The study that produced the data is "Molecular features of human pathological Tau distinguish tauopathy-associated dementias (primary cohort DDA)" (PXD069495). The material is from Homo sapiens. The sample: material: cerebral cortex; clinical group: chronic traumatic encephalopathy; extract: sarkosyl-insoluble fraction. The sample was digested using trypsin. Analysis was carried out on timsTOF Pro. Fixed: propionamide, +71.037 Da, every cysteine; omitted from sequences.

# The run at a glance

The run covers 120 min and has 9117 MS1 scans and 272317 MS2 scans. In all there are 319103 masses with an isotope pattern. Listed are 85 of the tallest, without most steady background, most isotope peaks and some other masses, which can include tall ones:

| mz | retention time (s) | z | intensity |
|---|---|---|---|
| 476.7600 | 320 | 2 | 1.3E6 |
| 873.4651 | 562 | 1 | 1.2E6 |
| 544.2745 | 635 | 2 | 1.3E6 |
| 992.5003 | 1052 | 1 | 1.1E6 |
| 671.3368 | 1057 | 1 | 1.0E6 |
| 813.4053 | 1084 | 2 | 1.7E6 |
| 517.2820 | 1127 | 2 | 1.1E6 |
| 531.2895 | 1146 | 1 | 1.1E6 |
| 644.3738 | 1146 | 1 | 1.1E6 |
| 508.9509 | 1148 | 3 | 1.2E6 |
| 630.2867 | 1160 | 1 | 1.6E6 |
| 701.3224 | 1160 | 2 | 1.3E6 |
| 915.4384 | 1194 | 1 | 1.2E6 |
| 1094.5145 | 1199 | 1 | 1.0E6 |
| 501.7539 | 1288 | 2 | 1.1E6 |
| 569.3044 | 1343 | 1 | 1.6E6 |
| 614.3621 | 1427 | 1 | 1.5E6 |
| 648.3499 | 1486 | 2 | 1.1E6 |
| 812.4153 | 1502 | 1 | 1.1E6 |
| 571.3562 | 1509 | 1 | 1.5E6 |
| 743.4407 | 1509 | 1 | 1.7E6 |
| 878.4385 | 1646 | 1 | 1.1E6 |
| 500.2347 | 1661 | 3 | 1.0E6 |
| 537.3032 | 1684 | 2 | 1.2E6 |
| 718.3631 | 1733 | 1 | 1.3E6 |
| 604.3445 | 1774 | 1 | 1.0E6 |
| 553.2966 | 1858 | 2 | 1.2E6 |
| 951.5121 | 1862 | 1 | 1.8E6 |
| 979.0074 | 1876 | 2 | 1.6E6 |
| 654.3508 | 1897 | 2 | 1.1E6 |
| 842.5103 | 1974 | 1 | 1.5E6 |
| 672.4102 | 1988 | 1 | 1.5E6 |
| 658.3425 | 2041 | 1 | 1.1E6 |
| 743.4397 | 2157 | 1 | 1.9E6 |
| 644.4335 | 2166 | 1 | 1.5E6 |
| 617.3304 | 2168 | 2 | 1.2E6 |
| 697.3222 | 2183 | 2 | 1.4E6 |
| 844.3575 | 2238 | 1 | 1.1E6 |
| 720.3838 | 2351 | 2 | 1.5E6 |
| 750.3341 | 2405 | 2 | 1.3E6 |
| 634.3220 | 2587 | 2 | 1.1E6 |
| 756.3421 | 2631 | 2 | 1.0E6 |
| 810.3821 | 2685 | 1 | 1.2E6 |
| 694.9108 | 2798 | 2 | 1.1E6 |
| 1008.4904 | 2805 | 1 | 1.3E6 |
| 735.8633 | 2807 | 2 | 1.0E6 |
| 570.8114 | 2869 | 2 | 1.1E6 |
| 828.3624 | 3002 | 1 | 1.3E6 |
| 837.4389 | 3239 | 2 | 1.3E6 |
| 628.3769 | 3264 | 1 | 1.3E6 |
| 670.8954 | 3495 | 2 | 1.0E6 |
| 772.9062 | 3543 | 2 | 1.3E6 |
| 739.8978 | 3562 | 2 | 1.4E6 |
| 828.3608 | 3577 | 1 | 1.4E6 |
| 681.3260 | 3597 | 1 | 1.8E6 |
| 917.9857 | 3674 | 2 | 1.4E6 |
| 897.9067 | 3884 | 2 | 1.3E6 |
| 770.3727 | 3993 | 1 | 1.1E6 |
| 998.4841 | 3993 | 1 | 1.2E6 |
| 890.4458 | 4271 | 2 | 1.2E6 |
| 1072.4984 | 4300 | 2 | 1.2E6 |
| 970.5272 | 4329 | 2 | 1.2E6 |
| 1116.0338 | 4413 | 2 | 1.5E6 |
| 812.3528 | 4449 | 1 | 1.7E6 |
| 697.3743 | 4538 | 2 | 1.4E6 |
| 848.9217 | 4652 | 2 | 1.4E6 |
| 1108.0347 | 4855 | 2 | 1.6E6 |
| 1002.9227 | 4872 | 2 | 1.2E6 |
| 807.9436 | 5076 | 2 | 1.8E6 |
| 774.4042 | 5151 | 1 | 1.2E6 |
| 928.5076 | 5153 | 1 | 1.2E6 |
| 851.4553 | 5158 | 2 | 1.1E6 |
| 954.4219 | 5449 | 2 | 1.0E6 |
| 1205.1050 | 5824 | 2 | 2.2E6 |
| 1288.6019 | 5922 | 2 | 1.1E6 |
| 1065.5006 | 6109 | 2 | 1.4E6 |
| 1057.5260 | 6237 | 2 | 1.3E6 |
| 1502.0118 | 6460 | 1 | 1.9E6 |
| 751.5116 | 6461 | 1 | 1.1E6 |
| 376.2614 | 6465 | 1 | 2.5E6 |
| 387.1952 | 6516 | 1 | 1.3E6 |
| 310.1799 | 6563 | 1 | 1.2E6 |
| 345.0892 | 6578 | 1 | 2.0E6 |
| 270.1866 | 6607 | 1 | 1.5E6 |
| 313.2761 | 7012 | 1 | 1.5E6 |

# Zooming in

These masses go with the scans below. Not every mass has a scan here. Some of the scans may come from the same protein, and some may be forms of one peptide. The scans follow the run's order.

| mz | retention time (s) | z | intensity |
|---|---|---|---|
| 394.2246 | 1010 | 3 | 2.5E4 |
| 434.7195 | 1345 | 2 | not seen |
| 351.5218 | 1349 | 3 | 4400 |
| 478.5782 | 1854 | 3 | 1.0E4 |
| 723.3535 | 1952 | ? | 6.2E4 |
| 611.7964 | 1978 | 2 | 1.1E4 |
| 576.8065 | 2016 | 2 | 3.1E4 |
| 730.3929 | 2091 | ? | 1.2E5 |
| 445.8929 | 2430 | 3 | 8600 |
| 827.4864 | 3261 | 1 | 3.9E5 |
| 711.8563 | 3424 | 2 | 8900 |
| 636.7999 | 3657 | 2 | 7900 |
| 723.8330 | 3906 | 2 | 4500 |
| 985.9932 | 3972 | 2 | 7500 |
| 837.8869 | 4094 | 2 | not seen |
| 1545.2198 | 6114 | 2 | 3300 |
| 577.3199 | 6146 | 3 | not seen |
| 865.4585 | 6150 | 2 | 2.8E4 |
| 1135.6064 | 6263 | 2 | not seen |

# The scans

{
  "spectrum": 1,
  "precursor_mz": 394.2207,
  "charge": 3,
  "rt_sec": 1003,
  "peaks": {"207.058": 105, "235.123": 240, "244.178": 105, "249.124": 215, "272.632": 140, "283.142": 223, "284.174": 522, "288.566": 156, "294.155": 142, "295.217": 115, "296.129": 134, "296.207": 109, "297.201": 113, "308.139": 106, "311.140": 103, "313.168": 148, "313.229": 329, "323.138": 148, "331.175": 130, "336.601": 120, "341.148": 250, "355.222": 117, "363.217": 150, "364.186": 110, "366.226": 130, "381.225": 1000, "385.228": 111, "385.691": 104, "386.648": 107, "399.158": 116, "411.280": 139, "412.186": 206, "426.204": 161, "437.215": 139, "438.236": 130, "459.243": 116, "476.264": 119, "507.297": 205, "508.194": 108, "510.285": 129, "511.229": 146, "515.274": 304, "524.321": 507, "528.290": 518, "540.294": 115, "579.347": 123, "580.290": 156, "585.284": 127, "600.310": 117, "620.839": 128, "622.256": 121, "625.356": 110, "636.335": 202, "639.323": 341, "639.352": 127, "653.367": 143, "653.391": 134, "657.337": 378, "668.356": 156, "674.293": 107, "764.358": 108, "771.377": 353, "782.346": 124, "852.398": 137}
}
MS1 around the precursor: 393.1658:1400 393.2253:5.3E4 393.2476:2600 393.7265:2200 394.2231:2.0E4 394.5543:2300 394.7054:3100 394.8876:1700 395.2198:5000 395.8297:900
Interpreted peaks: 381.225 -> y(3)+ | 284.174 -> y(2)+ | 528.290 -> y(4)+ | 524.321 -> b(5)+ | 657.337 -> y(5)+ | 771.377 -> y(6)+ | 639.323 -> y(5)-H2O+ | 313.229 -> b(3)+ | 341.148 -> internal PNE | 283.142 -> internal APN | 412.186 -> internal APNE | 507.297 -> b(5)-NH3+ | 636.335 -> b(6)-NH3+ | 426.204 -> y(7)-NH3++ | 363.217 -> y(3)-H2O+ | 323.138 -> internal PNE-H2O | 511.229 -> internal EFPH | 653.367 -> b(6)+ | 510.285 -> y(4)-H2O+ | 295.217 -> b(3)-H2O+
Sequences that fit:
#1 KLAPNEFPHK | high
Source protein: Sorting nexin-27 (SNX27, Q96L92)

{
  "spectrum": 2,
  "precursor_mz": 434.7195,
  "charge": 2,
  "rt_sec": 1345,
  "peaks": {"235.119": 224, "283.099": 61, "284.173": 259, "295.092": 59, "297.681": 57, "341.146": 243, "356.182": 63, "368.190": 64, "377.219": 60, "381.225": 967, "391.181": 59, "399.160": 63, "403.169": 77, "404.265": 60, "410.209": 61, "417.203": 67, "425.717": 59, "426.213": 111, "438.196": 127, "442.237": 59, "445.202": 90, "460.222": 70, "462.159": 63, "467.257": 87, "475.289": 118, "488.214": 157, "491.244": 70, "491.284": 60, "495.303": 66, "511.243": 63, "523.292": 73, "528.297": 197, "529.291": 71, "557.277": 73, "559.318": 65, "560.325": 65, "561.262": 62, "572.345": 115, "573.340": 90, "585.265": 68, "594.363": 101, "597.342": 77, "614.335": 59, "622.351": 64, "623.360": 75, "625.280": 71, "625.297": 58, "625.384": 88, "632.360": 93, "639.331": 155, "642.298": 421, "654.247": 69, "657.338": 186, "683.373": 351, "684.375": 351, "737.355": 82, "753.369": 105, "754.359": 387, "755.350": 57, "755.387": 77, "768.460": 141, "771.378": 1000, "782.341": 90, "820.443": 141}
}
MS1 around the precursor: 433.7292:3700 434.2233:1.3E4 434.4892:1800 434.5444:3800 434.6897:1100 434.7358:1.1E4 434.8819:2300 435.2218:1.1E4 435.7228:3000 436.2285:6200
Compared with scan 1, this peptide measures about 312.22 Da lighter. Recurring here: scan 1's y(2)+, y(3)+, y(4)+, y(5)+ and y(6)+. Moved by the same mass: that scan's b(6)+ to 341.146 (b(3)+ here).
Interpreted peaks: 771.378 -> y(6)+ | 381.225 -> y(3)+ | 754.359 -> y(6)-NH3+ | 284.173 -> y(2)+ | 341.146 -> b(3)+ | 235.119 -> internal PH | 528.297 -> y(4)+ | 657.338 -> y(5)+ | 488.214 -> b(4)+ | 639.331 -> y(5)-H2O+ | 426.213 -> prec-NH3++ | 753.369 -> y(6)-H2O+ | 557.277 -> a(5)+ | 460.222 -> a(4)+ | 585.265 -> b(5)+ | 425.717 -> prec-H2O++
Sequences that fit:
#1 PNEFPHK | high
Source protein: Sorting nexin-27 (SNX27, Q96L92)

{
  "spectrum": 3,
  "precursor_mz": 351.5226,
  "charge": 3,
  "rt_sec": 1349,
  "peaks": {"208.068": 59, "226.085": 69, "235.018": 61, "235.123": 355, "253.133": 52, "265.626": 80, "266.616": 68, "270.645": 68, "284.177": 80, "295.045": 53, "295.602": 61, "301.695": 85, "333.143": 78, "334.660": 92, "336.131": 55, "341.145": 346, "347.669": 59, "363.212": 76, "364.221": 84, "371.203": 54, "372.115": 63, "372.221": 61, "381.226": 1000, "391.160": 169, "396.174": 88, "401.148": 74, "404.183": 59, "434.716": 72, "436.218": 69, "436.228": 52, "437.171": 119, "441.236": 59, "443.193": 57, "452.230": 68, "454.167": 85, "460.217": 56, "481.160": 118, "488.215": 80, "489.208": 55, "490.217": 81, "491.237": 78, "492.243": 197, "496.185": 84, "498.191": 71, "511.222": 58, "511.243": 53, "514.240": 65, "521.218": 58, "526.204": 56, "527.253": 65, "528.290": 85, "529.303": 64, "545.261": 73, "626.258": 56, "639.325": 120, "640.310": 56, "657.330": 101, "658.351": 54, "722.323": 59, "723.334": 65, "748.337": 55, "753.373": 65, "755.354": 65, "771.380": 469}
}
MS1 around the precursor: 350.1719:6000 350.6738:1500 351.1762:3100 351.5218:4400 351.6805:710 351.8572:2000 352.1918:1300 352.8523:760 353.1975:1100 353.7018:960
Relative to scan 1, the neutral mass is about 128.09 Da lighter. Recurring here: that scan's y(2)+, y(3)+, y(4)+, y(5)+ and y(6)+.
Interpreted peaks: 381.226 -> y(3)+ | 771.380 -> y(6)+ | 341.145 -> internal PNE | 391.160 -> internal NEF | 639.325 -> y(5)-H2O+ | 657.330 -> y(5)+ | 528.290 -> y(4)+ | 488.215 -> internal PNEF | 284.177 -> y(2)+ | 363.212 -> y(3)-H2O+ | 434.716 -> y(7)++ | 753.373 -> y(6)-H2O+ | 722.323 -> internal PNEFPH | 640.310 -> y(5)-NH3+
Sequences that fit:
#1 LAPNEFPHK | high
Source protein: Sorting nexin-27 (SNX27, Q96L92)

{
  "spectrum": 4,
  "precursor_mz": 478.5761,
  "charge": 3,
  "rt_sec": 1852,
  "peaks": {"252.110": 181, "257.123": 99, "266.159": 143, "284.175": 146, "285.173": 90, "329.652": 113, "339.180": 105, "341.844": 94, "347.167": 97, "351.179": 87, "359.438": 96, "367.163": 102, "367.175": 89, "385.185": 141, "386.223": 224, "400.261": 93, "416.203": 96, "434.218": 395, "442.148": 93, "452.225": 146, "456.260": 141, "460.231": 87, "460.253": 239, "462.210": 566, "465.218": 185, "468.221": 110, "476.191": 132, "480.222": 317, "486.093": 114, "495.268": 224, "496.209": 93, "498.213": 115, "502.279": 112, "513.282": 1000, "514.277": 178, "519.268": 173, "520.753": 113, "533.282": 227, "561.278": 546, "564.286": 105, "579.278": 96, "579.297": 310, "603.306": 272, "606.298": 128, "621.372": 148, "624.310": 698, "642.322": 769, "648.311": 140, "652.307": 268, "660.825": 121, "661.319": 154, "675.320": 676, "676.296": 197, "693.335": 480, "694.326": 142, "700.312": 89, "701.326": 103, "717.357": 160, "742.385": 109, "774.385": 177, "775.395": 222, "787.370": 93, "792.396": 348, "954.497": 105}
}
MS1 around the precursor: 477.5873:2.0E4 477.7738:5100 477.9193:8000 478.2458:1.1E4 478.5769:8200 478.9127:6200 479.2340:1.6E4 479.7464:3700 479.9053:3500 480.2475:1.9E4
Interpreted peaks: 513.282 -> y(5)+ | 642.322 -> y(6)+ | 624.310 -> y(6)-H2O+ | 675.320 -> b(6)-H2O+ | 462.210 -> b(4)-H2O+ | 561.278 -> b(5)-H2O+ | 693.335 -> b(6)+ | 792.396 -> b(7)+ | 480.222 -> b(4)+ | 579.297 -> b(5)+ | 603.306 -> y(11)++ | 495.268 -> y(5)-H2O+ | 676.296 -> b(6)-NH3+ | 252.110 -> internal NH | 774.385 -> b(7)-H2O+ | 452.225 -> b(8)-H2O++ | 284.175 -> y(2)+ | 456.260 -> y(4)+ | 954.497 -> y(9)+ | 347.167 -> b(6)++ | 367.175 -> internal GATH | 351.179 -> internal VNH
Sequences that fit:
#1 EVNHVNVEGATHK | high
Source protein: Sorting nexin-27 (SNX27, Q96L92)

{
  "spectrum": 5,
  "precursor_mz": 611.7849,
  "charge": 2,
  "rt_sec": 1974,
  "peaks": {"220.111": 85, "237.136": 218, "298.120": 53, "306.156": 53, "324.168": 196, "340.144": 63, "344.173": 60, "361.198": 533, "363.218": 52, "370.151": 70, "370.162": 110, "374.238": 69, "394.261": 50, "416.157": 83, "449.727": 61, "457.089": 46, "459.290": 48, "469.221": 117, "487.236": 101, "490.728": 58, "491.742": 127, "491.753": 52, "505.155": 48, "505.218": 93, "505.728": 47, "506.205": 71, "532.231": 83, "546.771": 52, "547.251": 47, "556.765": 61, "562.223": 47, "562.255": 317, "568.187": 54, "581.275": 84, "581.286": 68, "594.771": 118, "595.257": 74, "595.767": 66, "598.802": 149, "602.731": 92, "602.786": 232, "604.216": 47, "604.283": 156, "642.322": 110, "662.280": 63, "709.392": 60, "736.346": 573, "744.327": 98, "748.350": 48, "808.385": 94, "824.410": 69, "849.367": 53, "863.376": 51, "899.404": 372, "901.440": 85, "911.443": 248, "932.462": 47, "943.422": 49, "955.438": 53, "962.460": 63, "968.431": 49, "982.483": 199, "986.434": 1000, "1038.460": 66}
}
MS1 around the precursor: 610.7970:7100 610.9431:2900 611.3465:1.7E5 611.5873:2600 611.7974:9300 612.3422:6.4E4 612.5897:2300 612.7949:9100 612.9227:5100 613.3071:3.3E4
Interpreted peaks: 986.434 -> y(7)+ | 736.346 -> y(5)+ | 361.198 -> y(2)+ | 899.404 -> y(6)+ | 562.255 -> y(8)++ | 602.786 -> prec-H2O++ | 237.136 -> b(2)+ | 324.168 -> b(3)+ | 469.221 -> b(4)-H2O+ | 487.236 -> b(4)+ | 344.173 -> y(2)-NH3+ | 306.156 -> b(3)-H2O+ | 968.431 -> y(7)-H2O+
Sequences that fit:
#1 VHSYPYDWR | high
Source protein: Isoleucine--tRNA ligase, mitochondrial (IARS2, Q9NSE4)

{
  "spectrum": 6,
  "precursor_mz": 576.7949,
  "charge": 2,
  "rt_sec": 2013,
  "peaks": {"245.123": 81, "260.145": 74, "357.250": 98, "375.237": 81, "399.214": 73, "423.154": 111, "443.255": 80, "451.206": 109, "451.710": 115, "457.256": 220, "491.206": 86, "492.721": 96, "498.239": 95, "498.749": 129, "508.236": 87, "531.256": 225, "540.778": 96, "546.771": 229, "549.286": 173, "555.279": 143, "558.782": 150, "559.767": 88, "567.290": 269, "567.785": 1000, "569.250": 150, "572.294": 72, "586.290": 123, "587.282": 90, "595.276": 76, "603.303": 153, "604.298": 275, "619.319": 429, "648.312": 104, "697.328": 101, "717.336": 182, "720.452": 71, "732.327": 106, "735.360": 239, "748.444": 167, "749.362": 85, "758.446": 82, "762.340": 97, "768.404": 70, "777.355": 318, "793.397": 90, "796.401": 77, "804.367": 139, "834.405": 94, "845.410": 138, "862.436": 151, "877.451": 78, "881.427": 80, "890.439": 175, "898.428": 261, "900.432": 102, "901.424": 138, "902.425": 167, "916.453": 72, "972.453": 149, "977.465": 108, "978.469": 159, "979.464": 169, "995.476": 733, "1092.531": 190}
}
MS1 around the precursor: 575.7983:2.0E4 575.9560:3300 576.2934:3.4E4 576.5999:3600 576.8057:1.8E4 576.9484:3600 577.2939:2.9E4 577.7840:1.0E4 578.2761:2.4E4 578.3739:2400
Interpreted peaks: 567.785 -> prec-NH3++ | 995.476 -> y(7)+ | 777.355 -> b(5)+ | 567.290 -> prec-H2O++ | 898.428 -> y(6)+ | 735.360 -> y(5)+ | 890.439 -> b(6)+ | 549.286 -> y(4)+ | 979.464 -> y(7)-NH3+ iso1 | 978.469 -> y(7)-NH3+ | 603.303 -> b(4)+ | 862.436 -> a(6)+ | 977.465 -> b(7)+ | 498.239 -> y(7)++ | 375.237 -> y(3)+ | 245.123 -> y(2)-NH3+ | 399.214 -> b(3)-H2O+
Sequences that fit:
#1 RPYWCISR selected as M+1 | high
Source protein: Isoleucine--tRNA ligase, mitochondrial (IARS2, Q9NSE4)

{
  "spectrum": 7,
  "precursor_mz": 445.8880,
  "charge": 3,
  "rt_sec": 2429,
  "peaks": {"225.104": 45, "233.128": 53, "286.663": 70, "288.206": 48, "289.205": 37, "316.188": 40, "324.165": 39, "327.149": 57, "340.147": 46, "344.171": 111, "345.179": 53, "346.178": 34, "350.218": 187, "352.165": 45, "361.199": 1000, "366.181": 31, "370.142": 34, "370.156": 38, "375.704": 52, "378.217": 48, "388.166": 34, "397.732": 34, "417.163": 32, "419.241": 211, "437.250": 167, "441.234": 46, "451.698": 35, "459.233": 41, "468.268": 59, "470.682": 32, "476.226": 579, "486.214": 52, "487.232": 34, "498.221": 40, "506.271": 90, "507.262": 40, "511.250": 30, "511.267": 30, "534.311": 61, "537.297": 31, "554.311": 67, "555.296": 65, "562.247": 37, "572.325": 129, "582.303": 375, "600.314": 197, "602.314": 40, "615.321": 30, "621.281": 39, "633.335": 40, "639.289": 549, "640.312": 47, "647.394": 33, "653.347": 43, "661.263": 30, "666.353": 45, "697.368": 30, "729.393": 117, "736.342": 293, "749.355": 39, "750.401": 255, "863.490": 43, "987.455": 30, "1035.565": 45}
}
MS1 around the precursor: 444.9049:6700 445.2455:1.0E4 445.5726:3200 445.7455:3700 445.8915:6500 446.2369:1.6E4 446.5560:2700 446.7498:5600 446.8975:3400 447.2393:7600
Against scan 5, this peptide measures about 113.09 Da heavier. Shared peaks include scan 5's y(2)+, y(5)+ and y(8)++. Moved by the same mass: scan 5's b(2)+ to 350.218 (b(3)+ here), b(3)+ to 437.250 (b(4)+ here), b(4)+ to 600.314 (b(5)+ here).
Interpreted peaks: 361.199 -> y(2)+ | 476.226 -> y(3)+ | 639.289 -> y(4)+ | 582.303 -> b(5)-H2O+ | 736.342 -> y(5)+ | 419.241 -> b(4)-H2O+ | 600.314 -> b(5)+ | 350.218 -> b(3)+ | 437.250 -> b(4)+ | 344.171 -> y(2)-NH3+ | 621.281 -> y(4)-H2O+ | 324.165 -> internal VHS | 562.247 -> y(8)++ | 487.232 -> internal VHSY | 697.368 -> b(6)+
Sequences that fit:
#1 LVHSYPYDWR | high
Source protein: Isoleucine--tRNA ligase, mitochondrial (IARS2, Q9NSE4)

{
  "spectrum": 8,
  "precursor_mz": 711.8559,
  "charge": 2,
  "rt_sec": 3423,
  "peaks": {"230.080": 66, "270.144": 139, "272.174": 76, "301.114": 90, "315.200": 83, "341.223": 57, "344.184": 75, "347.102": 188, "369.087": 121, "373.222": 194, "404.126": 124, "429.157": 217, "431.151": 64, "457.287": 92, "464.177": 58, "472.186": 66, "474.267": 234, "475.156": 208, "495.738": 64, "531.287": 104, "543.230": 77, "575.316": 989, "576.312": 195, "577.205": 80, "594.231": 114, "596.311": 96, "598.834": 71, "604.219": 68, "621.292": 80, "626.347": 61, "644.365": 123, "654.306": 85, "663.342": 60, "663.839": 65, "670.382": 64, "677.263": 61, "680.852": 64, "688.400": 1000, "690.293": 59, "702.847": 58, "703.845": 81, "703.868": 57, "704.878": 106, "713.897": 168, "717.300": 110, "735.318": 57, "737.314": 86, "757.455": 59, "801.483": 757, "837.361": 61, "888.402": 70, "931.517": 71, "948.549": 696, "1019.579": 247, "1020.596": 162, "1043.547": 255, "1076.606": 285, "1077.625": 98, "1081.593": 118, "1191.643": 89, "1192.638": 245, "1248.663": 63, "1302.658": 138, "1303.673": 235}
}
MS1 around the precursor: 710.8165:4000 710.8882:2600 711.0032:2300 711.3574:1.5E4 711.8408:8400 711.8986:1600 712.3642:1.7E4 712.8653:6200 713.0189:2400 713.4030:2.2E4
Interpreted peaks: 688.400 -> y(6)+ | 575.316 -> y(5)+ | 801.483 -> y(7)+ | 948.549 -> y(8)+ | 1076.606 -> y(10)+ | 1019.579 -> y(9)+ | 474.267 -> y(4)+ | 475.156 -> b(5)+ | 373.222 -> y(3)+ | 347.102 -> b(3)+ | 404.126 -> b(4)+ | 717.300 -> b(7)-H2O+ | 596.311 -> y(11)++ | 301.114 -> internal GDGA | 1191.643 -> y(11)+ | 272.174 -> y(2)+ | 931.517 -> y(8)-NH3+ | 604.219 -> b(6)-H2O+ | 670.382 -> y(6)-H2O+ | 1248.663 -> y(12)+ | 702.847 -> prec-H2O++ | 735.318 -> b(7)+
Sequences that fit:
#1 CGDGAFLLTTTPR | high
Source protein: Paraspeckle component 1 (PSPC1, Q8WXF1)

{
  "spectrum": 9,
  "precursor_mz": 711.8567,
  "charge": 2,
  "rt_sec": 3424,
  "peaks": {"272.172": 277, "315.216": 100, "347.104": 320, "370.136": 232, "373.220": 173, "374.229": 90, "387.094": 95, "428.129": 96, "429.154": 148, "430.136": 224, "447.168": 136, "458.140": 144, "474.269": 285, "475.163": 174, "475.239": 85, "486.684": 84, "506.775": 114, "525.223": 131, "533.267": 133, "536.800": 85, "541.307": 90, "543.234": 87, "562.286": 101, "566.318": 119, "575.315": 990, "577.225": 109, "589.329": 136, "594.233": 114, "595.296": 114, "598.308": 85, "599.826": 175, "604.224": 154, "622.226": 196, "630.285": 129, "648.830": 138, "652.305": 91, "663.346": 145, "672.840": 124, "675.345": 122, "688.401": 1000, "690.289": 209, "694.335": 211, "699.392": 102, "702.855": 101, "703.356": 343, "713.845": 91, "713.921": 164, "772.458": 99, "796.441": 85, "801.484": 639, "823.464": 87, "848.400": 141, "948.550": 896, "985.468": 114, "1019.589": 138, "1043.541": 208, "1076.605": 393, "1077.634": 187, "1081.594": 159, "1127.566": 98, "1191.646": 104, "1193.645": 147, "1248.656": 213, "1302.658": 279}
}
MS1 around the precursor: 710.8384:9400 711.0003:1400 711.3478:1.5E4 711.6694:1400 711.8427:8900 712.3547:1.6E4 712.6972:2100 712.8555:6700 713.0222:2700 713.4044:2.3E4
Same precursor as scan 8 and at about the same time. Recurring here: scan 8's y(5)+, y(6)+, y(7)+, y(8)+, y(9)+, y(10)+, y(11)+ and y(12)+.
Interpreted peaks: 688.401 -> y(6)+ | 575.315 -> y(5)+ | 948.550 -> y(8)+ | 801.484 -> y(7)+ | 1076.605 -> y(10)+ | 703.356 -> prec-NH3++ | 347.104 -> b(3)+ | 474.269 -> y(4)+ | 272.172 -> y(2)+ | 1248.656 -> y(12)+ | 622.226 -> b(6)+ | 475.163 -> b(5)+ | 373.220 -> y(3)+ | 604.224 -> b(6)-H2O+ | 848.400 -> b(8)+ | 1019.589 -> y(9)+ | 447.168 -> a(5)+ | 594.233 -> a(6)+ | 1191.646 -> y(11)+ | 702.855 -> prec-H2O++
Sequences that fit:
#1 CGDGAFLLTTTPR | high
Source protein: Paraspeckle component 1 (PSPC1, Q8WXF1)

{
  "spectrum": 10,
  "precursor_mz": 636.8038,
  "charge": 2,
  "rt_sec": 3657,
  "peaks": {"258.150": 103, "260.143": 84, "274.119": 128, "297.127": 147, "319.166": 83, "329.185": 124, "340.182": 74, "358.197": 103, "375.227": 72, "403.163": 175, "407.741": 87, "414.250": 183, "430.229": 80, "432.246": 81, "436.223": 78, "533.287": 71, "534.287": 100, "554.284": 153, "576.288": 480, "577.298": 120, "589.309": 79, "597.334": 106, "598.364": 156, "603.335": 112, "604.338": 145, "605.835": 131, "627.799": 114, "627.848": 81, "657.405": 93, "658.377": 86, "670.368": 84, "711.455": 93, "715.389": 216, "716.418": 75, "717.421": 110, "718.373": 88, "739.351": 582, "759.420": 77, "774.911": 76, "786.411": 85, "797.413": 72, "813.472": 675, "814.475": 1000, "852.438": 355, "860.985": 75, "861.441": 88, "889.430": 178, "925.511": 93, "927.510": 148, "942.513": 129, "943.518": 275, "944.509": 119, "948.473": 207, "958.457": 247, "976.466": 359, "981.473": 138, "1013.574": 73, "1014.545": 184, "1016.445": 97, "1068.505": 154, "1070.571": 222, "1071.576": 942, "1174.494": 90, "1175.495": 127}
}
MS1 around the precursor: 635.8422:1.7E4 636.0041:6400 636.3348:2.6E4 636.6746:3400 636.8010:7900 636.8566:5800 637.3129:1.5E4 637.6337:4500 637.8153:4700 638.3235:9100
Interpreted peaks: 739.351 -> y(5)+ | 576.288 -> y(4)+ | 852.438 -> y(6)+ | 403.163 -> b(4)-H2O+ | 1068.505 -> y(8)+ | 981.473 -> y(7)+ | 274.119 -> b(3)-H2O+ | 627.799 -> prec-H2O++
Sequences that fit:
#1 GFSELYSWQR | high
Source protein: Isoleucine--tRNA ligase, mitochondrial (IARS2, Q9NSE4)

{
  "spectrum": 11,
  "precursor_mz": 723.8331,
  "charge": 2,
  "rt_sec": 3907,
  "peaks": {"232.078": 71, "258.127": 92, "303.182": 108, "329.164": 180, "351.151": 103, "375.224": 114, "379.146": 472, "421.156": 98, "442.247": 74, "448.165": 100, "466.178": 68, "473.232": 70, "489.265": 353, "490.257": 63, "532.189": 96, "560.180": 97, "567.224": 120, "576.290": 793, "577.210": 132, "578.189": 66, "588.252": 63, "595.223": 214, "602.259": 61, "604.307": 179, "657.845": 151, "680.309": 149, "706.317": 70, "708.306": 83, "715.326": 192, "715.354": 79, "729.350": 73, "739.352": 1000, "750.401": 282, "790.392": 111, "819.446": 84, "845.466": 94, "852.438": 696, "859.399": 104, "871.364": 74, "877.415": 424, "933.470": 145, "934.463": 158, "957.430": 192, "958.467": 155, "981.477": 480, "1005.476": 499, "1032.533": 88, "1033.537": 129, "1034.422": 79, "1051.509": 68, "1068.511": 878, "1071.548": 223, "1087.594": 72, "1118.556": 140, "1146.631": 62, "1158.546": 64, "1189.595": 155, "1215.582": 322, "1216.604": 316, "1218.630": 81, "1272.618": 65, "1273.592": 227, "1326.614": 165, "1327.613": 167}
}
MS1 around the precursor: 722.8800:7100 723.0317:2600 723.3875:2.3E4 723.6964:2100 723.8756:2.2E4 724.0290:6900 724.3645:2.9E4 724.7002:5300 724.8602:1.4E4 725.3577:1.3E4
Compared with scan 10, this peptide measures about 174.06 Da heavier. Recurring here: that scan's y(4)+, y(5)+, y(6)+, y(7)+ and y(8)+.
Interpreted peaks: 739.352 -> y(5)+ | 1068.511 -> y(8)+ | 576.290 -> y(4)+ | 852.438 -> y(6)+ | 981.477 -> y(7)+ | 379.146 -> b(3)+ | 489.265 -> y(3)+ | 1215.582 -> y(9)+ | 595.223 -> b(5)+ | 715.326 -> prec-NH3++ | 680.309 -> a(6)+ | 577.210 -> b(5)-H2O+ | 567.224 -> a(5)+ | 303.182 -> y(2)+ | 351.151 -> a(3)+ | 448.165 -> b(4)-H2O+ | 708.306 -> b(6)+ | 871.364 -> b(7)+ | 232.078 -> b(2)+ | 466.178 -> b(4)+ | 1272.618 -> y(10)+
Sequences that fit:
#1 CGFSELYSWQR | high
Source protein: Isoleucine--tRNA ligase, mitochondrial (IARS2, Q9NSE4)

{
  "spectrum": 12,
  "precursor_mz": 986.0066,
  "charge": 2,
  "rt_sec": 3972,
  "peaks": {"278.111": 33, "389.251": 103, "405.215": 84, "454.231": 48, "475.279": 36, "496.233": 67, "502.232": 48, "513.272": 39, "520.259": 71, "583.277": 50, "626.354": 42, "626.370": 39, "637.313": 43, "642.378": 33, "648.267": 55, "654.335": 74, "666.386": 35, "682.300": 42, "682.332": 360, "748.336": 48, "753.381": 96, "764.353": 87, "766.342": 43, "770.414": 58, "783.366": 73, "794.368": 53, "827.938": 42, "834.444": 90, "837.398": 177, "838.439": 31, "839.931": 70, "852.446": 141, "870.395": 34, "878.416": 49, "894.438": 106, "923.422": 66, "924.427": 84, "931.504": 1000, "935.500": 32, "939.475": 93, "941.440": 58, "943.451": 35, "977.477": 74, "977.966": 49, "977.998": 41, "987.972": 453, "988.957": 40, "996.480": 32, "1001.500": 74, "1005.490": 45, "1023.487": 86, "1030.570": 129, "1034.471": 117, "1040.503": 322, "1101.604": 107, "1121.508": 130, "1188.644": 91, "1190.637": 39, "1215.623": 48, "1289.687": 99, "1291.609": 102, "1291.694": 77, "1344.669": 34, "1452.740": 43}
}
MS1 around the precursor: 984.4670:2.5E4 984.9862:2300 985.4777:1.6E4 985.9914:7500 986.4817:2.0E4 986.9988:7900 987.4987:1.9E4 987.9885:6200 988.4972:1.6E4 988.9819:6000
Interpreted peaks: 931.504 -> y(8)+ | 682.332 -> b(5)+ | 1040.503 -> b(9)+ | 1030.570 -> y(9)+ | 1101.604 -> y(10)+ | 389.251 -> y(3)+ | 1289.687 -> y(12)+ | 1188.644 -> y(11)+ | 834.444 -> y(7)+ | 1023.487 -> b(9)-NH3+ | 405.215 -> b(3)+ | 924.427 -> b(8)-NH3+ | 977.477 -> prec-NH3++ | 783.366 -> b(6)+ | 923.422 -> b(8)-H2O+ | 941.440 -> b(8)+ | 502.232 -> b(4)-NH3+ | 766.342 -> b(6)-NH3+ | 1452.740 -> y(13)+ | 870.395 -> b(7)+ | 278.111 -> internal NY
Sequences that fit:
#1 YIQNYTSAVPGTCLTIR | high
Source protein: Sorting nexin-27 (SNX27, Q96L92)

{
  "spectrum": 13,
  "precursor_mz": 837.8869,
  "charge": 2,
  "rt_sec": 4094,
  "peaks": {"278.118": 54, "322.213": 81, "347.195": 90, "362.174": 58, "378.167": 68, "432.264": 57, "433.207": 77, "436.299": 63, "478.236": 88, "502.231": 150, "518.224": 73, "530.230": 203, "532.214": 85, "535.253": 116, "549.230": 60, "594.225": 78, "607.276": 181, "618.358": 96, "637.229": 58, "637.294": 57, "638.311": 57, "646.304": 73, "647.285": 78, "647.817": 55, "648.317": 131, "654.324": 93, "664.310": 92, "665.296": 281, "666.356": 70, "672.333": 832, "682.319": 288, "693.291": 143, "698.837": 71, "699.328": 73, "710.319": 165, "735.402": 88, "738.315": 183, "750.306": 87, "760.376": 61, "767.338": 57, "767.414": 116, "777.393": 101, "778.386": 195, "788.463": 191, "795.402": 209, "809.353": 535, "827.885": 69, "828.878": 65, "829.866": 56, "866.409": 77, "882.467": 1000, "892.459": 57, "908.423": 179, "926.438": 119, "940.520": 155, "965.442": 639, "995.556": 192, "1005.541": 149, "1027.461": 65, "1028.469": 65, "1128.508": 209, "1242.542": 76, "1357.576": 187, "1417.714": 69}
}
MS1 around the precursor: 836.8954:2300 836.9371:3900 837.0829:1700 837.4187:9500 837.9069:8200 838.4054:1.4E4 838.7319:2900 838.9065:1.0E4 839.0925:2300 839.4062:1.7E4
Interpreted peaks: 965.442 -> y(9)+ | 809.353 -> y(7)+ | 682.319 -> a(6)+ | 1128.508 -> y(10)+ | 530.230 -> b(5)-NH3+ | 1357.576 -> y(12)+ | 738.315 -> y(6)+ | 607.276 -> y(5)+ | 908.423 -> y(8)+ | 710.319 -> b(6)+ | 693.291 -> b(6)-NH3+ | 347.195 -> y(3)+ | 478.236 -> y(4)+ | 750.306 -> b(7)-NH3+ | 866.409 -> b(8)+ | 433.207 -> b(4)+ | 1242.542 -> y(11)+ | 828.878 -> prec-H2O++ | 362.174 -> internal FVD | 767.338 -> b(7)+
Sequences that fit:
#1 AFVDNYGVAMEMAEK | high
Source protein: Breakpoint cluster region protein (BCR, P11274)
Probable co-eluting peptide: WSSM(+15.99)EIMEAYSVAR (2+), giving 637.229 -> b(5)+ | 666.356 -> y(6)+ | 795.402 -> y(7)+ | 926.438 -> y(8)+

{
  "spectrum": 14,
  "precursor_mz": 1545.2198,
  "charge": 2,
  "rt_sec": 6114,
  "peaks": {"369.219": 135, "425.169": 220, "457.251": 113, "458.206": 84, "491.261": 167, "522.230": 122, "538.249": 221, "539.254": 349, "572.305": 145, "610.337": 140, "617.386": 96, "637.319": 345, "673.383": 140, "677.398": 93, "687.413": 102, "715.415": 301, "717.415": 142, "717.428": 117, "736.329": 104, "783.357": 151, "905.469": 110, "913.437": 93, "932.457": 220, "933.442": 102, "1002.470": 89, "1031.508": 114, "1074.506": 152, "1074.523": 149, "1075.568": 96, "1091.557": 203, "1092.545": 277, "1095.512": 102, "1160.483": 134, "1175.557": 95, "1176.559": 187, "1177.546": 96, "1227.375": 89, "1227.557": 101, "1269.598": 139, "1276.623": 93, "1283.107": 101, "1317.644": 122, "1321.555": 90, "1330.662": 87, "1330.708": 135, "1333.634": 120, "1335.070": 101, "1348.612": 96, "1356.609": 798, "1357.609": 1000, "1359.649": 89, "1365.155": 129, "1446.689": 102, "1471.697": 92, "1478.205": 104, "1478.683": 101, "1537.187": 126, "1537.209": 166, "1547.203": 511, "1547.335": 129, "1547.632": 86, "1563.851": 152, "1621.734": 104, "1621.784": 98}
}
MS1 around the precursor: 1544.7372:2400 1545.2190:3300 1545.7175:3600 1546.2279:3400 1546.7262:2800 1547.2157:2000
Interpreted peaks: 1357.609 -> y(11)+ iso1 | 1356.609 -> y(11)+ | 637.319 -> y(5)+ | 715.415 -> b(7)+ | 538.249 -> y(4)+ | 425.169 -> y(3)+ | 1091.557 -> b(10)+ | 783.357 -> y(6)-NH3+ | 1074.523 -> b(10)-NH3+ | 1160.483 -> y(9)+ | 1317.644 -> b(12)+ | 687.413 -> a(7)+
Sequences that fit:
#1 FLLGNVADFNPETDSIPVNDMYVIDQY | fairly high
Source protein: Isoleucine--tRNA ligase, mitochondrial (IARS2, Q9NSE4)

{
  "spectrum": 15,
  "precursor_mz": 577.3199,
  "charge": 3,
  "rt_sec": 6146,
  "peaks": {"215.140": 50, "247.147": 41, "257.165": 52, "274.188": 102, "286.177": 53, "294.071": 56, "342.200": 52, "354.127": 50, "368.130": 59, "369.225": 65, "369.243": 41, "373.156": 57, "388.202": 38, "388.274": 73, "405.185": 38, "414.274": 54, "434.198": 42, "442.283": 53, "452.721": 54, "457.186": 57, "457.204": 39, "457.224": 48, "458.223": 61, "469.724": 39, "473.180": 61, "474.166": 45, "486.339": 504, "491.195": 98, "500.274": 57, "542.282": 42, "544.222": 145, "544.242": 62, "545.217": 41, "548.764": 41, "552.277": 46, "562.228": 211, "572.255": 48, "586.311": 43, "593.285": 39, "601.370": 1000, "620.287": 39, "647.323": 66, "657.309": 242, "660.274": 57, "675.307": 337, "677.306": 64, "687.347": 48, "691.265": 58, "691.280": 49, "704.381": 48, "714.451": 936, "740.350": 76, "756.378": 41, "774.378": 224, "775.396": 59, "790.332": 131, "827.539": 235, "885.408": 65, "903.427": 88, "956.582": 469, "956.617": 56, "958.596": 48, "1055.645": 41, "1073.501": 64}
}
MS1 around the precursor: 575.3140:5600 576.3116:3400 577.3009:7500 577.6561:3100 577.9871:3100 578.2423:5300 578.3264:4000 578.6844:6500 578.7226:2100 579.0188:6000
Interpreted peaks: 601.370 -> y(5)+ | 714.451 -> y(6)+ | 486.339 -> y(4)+ | 956.582 -> y(8)+ | 675.307 -> b(6)+ | 657.309 -> b(6)-H2O+ | 827.539 -> y(7)+ | 774.378 -> b(7)+ | 562.228 -> b(5)+ | 544.222 -> b(5)-H2O+ | 274.188 -> y(2)+ | 491.195 -> b(4)+ | 903.427 -> b(8)+ | 647.323 -> a(6)+ | 885.408 -> b(8)-H2O+ | 473.180 -> b(4)-H2O+ | 414.274 -> y(7)++ | 286.177 -> internal TAL | 257.165 -> y(2)-NH3+ | 474.166 -> b(4)-NH3+ | 756.378 -> b(7)-H2O+ | 1055.645 -> y(9)+
Sequences that fit:
#1 SCQTALVEILDVIVR | high
Source protein: Isoleucine--tRNA ligase, mitochondrial (IARS2, Q9NSE4)

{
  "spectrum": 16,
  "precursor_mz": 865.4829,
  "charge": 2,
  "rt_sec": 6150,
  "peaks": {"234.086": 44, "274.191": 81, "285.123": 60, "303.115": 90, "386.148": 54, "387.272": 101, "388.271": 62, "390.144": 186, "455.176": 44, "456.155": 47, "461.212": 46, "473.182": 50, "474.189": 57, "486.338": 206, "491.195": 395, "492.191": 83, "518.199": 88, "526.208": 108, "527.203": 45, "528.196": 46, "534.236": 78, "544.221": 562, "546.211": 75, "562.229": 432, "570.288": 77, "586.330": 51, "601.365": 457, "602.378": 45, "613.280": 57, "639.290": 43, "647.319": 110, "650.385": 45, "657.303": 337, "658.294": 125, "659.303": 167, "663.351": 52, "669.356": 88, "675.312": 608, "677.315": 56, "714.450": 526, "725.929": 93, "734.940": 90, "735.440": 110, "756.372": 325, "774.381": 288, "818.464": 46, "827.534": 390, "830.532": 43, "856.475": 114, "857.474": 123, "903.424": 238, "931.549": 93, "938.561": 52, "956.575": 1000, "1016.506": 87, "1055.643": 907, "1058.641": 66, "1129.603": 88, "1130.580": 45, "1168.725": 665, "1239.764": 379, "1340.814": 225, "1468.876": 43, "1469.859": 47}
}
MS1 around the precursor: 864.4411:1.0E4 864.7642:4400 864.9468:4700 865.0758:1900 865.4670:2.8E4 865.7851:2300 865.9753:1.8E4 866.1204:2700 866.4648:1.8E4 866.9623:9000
The same neutral mass as scan 15, at another charge and at about the same time. The peaks in common include scan 15's b(7)+, b(8)+, y(4)+, y(5)+, y(6)+, y(7)+, y(8)+ and y(9)+.
Interpreted peaks: 956.575 -> y(8)+ | 1055.643 -> y(9)+ | 1168.725 -> y(10)+ | 675.312 -> b(6)+ | 544.221 -> b(5)-H2O+ | 714.450 -> y(6)+ | 601.365 -> y(5)+ | 562.229 -> b(5)+ | 491.195 -> b(4)+ | 827.534 -> y(7)+ | 1239.764 -> y(11)+ | 657.303 -> b(6)-H2O+ | 756.372 -> b(7)-H2O+ | 774.381 -> b(7)+ | 903.424 -> b(8)+ | 1340.814 -> y(12)+ | 486.338 -> y(4)+ | 390.144 -> b(3)+ | 856.475 -> prec-H2O++ | 735.440 -> y(13)++ iso1 | 647.319 -> a(6)+ | 387.272 -> y(3)+ | 725.929 -> y(13)-H2O++ | 734.940 -> y(13)++ | 1016.506 -> b(9)+ | 534.236 -> a(5)+ | 938.561 -> y(8)-H2O+ | 473.182 -> b(4)-H2O+ | 1468.876 -> y(13)+
Sequences that fit:
#1 SCQTALVEILDVIVR | high
Source protein: Isoleucine--tRNA ligase, mitochondrial (IARS2, Q9NSE4)

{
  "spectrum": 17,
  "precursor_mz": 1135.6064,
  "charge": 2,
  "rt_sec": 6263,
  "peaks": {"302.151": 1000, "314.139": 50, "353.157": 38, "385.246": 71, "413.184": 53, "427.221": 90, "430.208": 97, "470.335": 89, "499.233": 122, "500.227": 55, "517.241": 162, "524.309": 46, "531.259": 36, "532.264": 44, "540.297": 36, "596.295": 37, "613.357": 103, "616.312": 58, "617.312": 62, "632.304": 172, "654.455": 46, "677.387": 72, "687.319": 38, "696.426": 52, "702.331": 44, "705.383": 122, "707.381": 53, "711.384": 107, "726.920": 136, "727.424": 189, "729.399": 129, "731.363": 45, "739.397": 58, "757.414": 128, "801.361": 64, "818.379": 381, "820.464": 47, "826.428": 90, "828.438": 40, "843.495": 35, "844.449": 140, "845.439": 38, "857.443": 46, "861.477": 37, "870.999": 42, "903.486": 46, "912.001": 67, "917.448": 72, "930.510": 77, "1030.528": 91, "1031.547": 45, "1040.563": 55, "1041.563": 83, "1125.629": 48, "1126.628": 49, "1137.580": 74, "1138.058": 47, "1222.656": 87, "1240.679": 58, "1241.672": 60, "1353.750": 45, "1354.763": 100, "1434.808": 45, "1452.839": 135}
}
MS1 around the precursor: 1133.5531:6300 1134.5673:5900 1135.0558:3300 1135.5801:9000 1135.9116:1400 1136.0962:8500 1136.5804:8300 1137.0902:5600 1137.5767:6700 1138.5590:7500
Interpreted peaks: 302.151 -> y(2)+ | 818.379 -> y(6)+ | 632.304 -> y(5)+ | 517.241 -> internal WTTQ | 844.449 -> b(9)+ | 1452.839 -> b(15)+ | 757.414 -> b(8)+ | 613.357 -> b(6)+ | 430.208 -> y(3)+ | 1030.528 -> y(8)+ | 826.428 -> b(9)-H2O+ | 1222.656 -> b(13)-H2O+ | 917.448 -> y(7)+ | 385.246 -> b(4)+ | 801.361 -> y(6)-NH3+ | 1241.672 -> b(13)+ iso1 | 739.397 -> b(8)-H2O+ | 1240.679 -> b(13)+ | 1040.563 -> b(11)+ | 413.184 -> y(3)-NH3+ | 1126.628 -> y(9)-H2O+ iso1 | 1125.629 -> y(9)-H2O+ | 1434.808 -> b(15)-H2O+ | 1353.750 -> b(14)+ | 531.259 -> y(4)+
Sequences that fit:
#1 LASLIDGSSPVSILVWTTQPW | high
Source protein: Isoleucine--tRNA ligase, mitochondrial (IARS2, Q9NSE4)

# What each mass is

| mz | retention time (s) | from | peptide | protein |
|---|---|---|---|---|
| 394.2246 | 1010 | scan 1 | KLAPNEFPHK | SNX27 |
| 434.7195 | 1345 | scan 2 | PNEFPHK | SNX27 |
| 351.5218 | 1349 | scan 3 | LAPNEFPHK | SNX27 |
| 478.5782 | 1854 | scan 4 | EVNHVNVEGATHK | SNX27 |
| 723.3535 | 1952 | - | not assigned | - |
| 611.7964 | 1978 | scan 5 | VHSYPYDWR | IARS2 |
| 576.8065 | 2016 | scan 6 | RPYWCISR selected as M+1 | IARS2 |
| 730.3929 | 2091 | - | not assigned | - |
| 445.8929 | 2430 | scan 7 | LVHSYPYDWR | IARS2 |
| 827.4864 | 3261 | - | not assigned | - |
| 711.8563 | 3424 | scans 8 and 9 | CGDGAFLLTTTPR | PSPC1 |
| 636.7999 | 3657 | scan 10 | GFSELYSWQR | IARS2 |
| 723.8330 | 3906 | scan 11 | CGFSELYSWQR | IARS2 |
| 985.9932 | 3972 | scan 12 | YIQNYTSAVPGTCLTIR | SNX27 |
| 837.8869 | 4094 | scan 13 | AFVDNYGVAMEMAEK | BCR |
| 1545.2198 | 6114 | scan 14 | FLLGNVADFNPETDSIPVNDMYVIDQY | IARS2 |
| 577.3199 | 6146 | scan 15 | SCQTALVEILDVIVR | IARS2 |
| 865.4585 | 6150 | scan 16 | SCQTALVEILDVIVR | IARS2 |
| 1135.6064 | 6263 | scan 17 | LASLIDGSSPVSILVWTTQPW | IARS2 |

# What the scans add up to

- Scans 1, 2, 3, 4 and 12: 5 peptides of Sorting nexin-27 (SNX27, Q96L92). These scans cover residues 103-115, 331-340 and 342-358 of its 541 residues.
- Scans 5, 6, 7, 10, 11, 14, 15, 16 and 17: 8 peptides of Isoleucine--tRNA ligase, mitochondrial (IARS2, Q9NSE4). These scans cover residues 91-101, 282-302, 459-468, 517-524, 732-758 and 818-832 of its 1012 residues.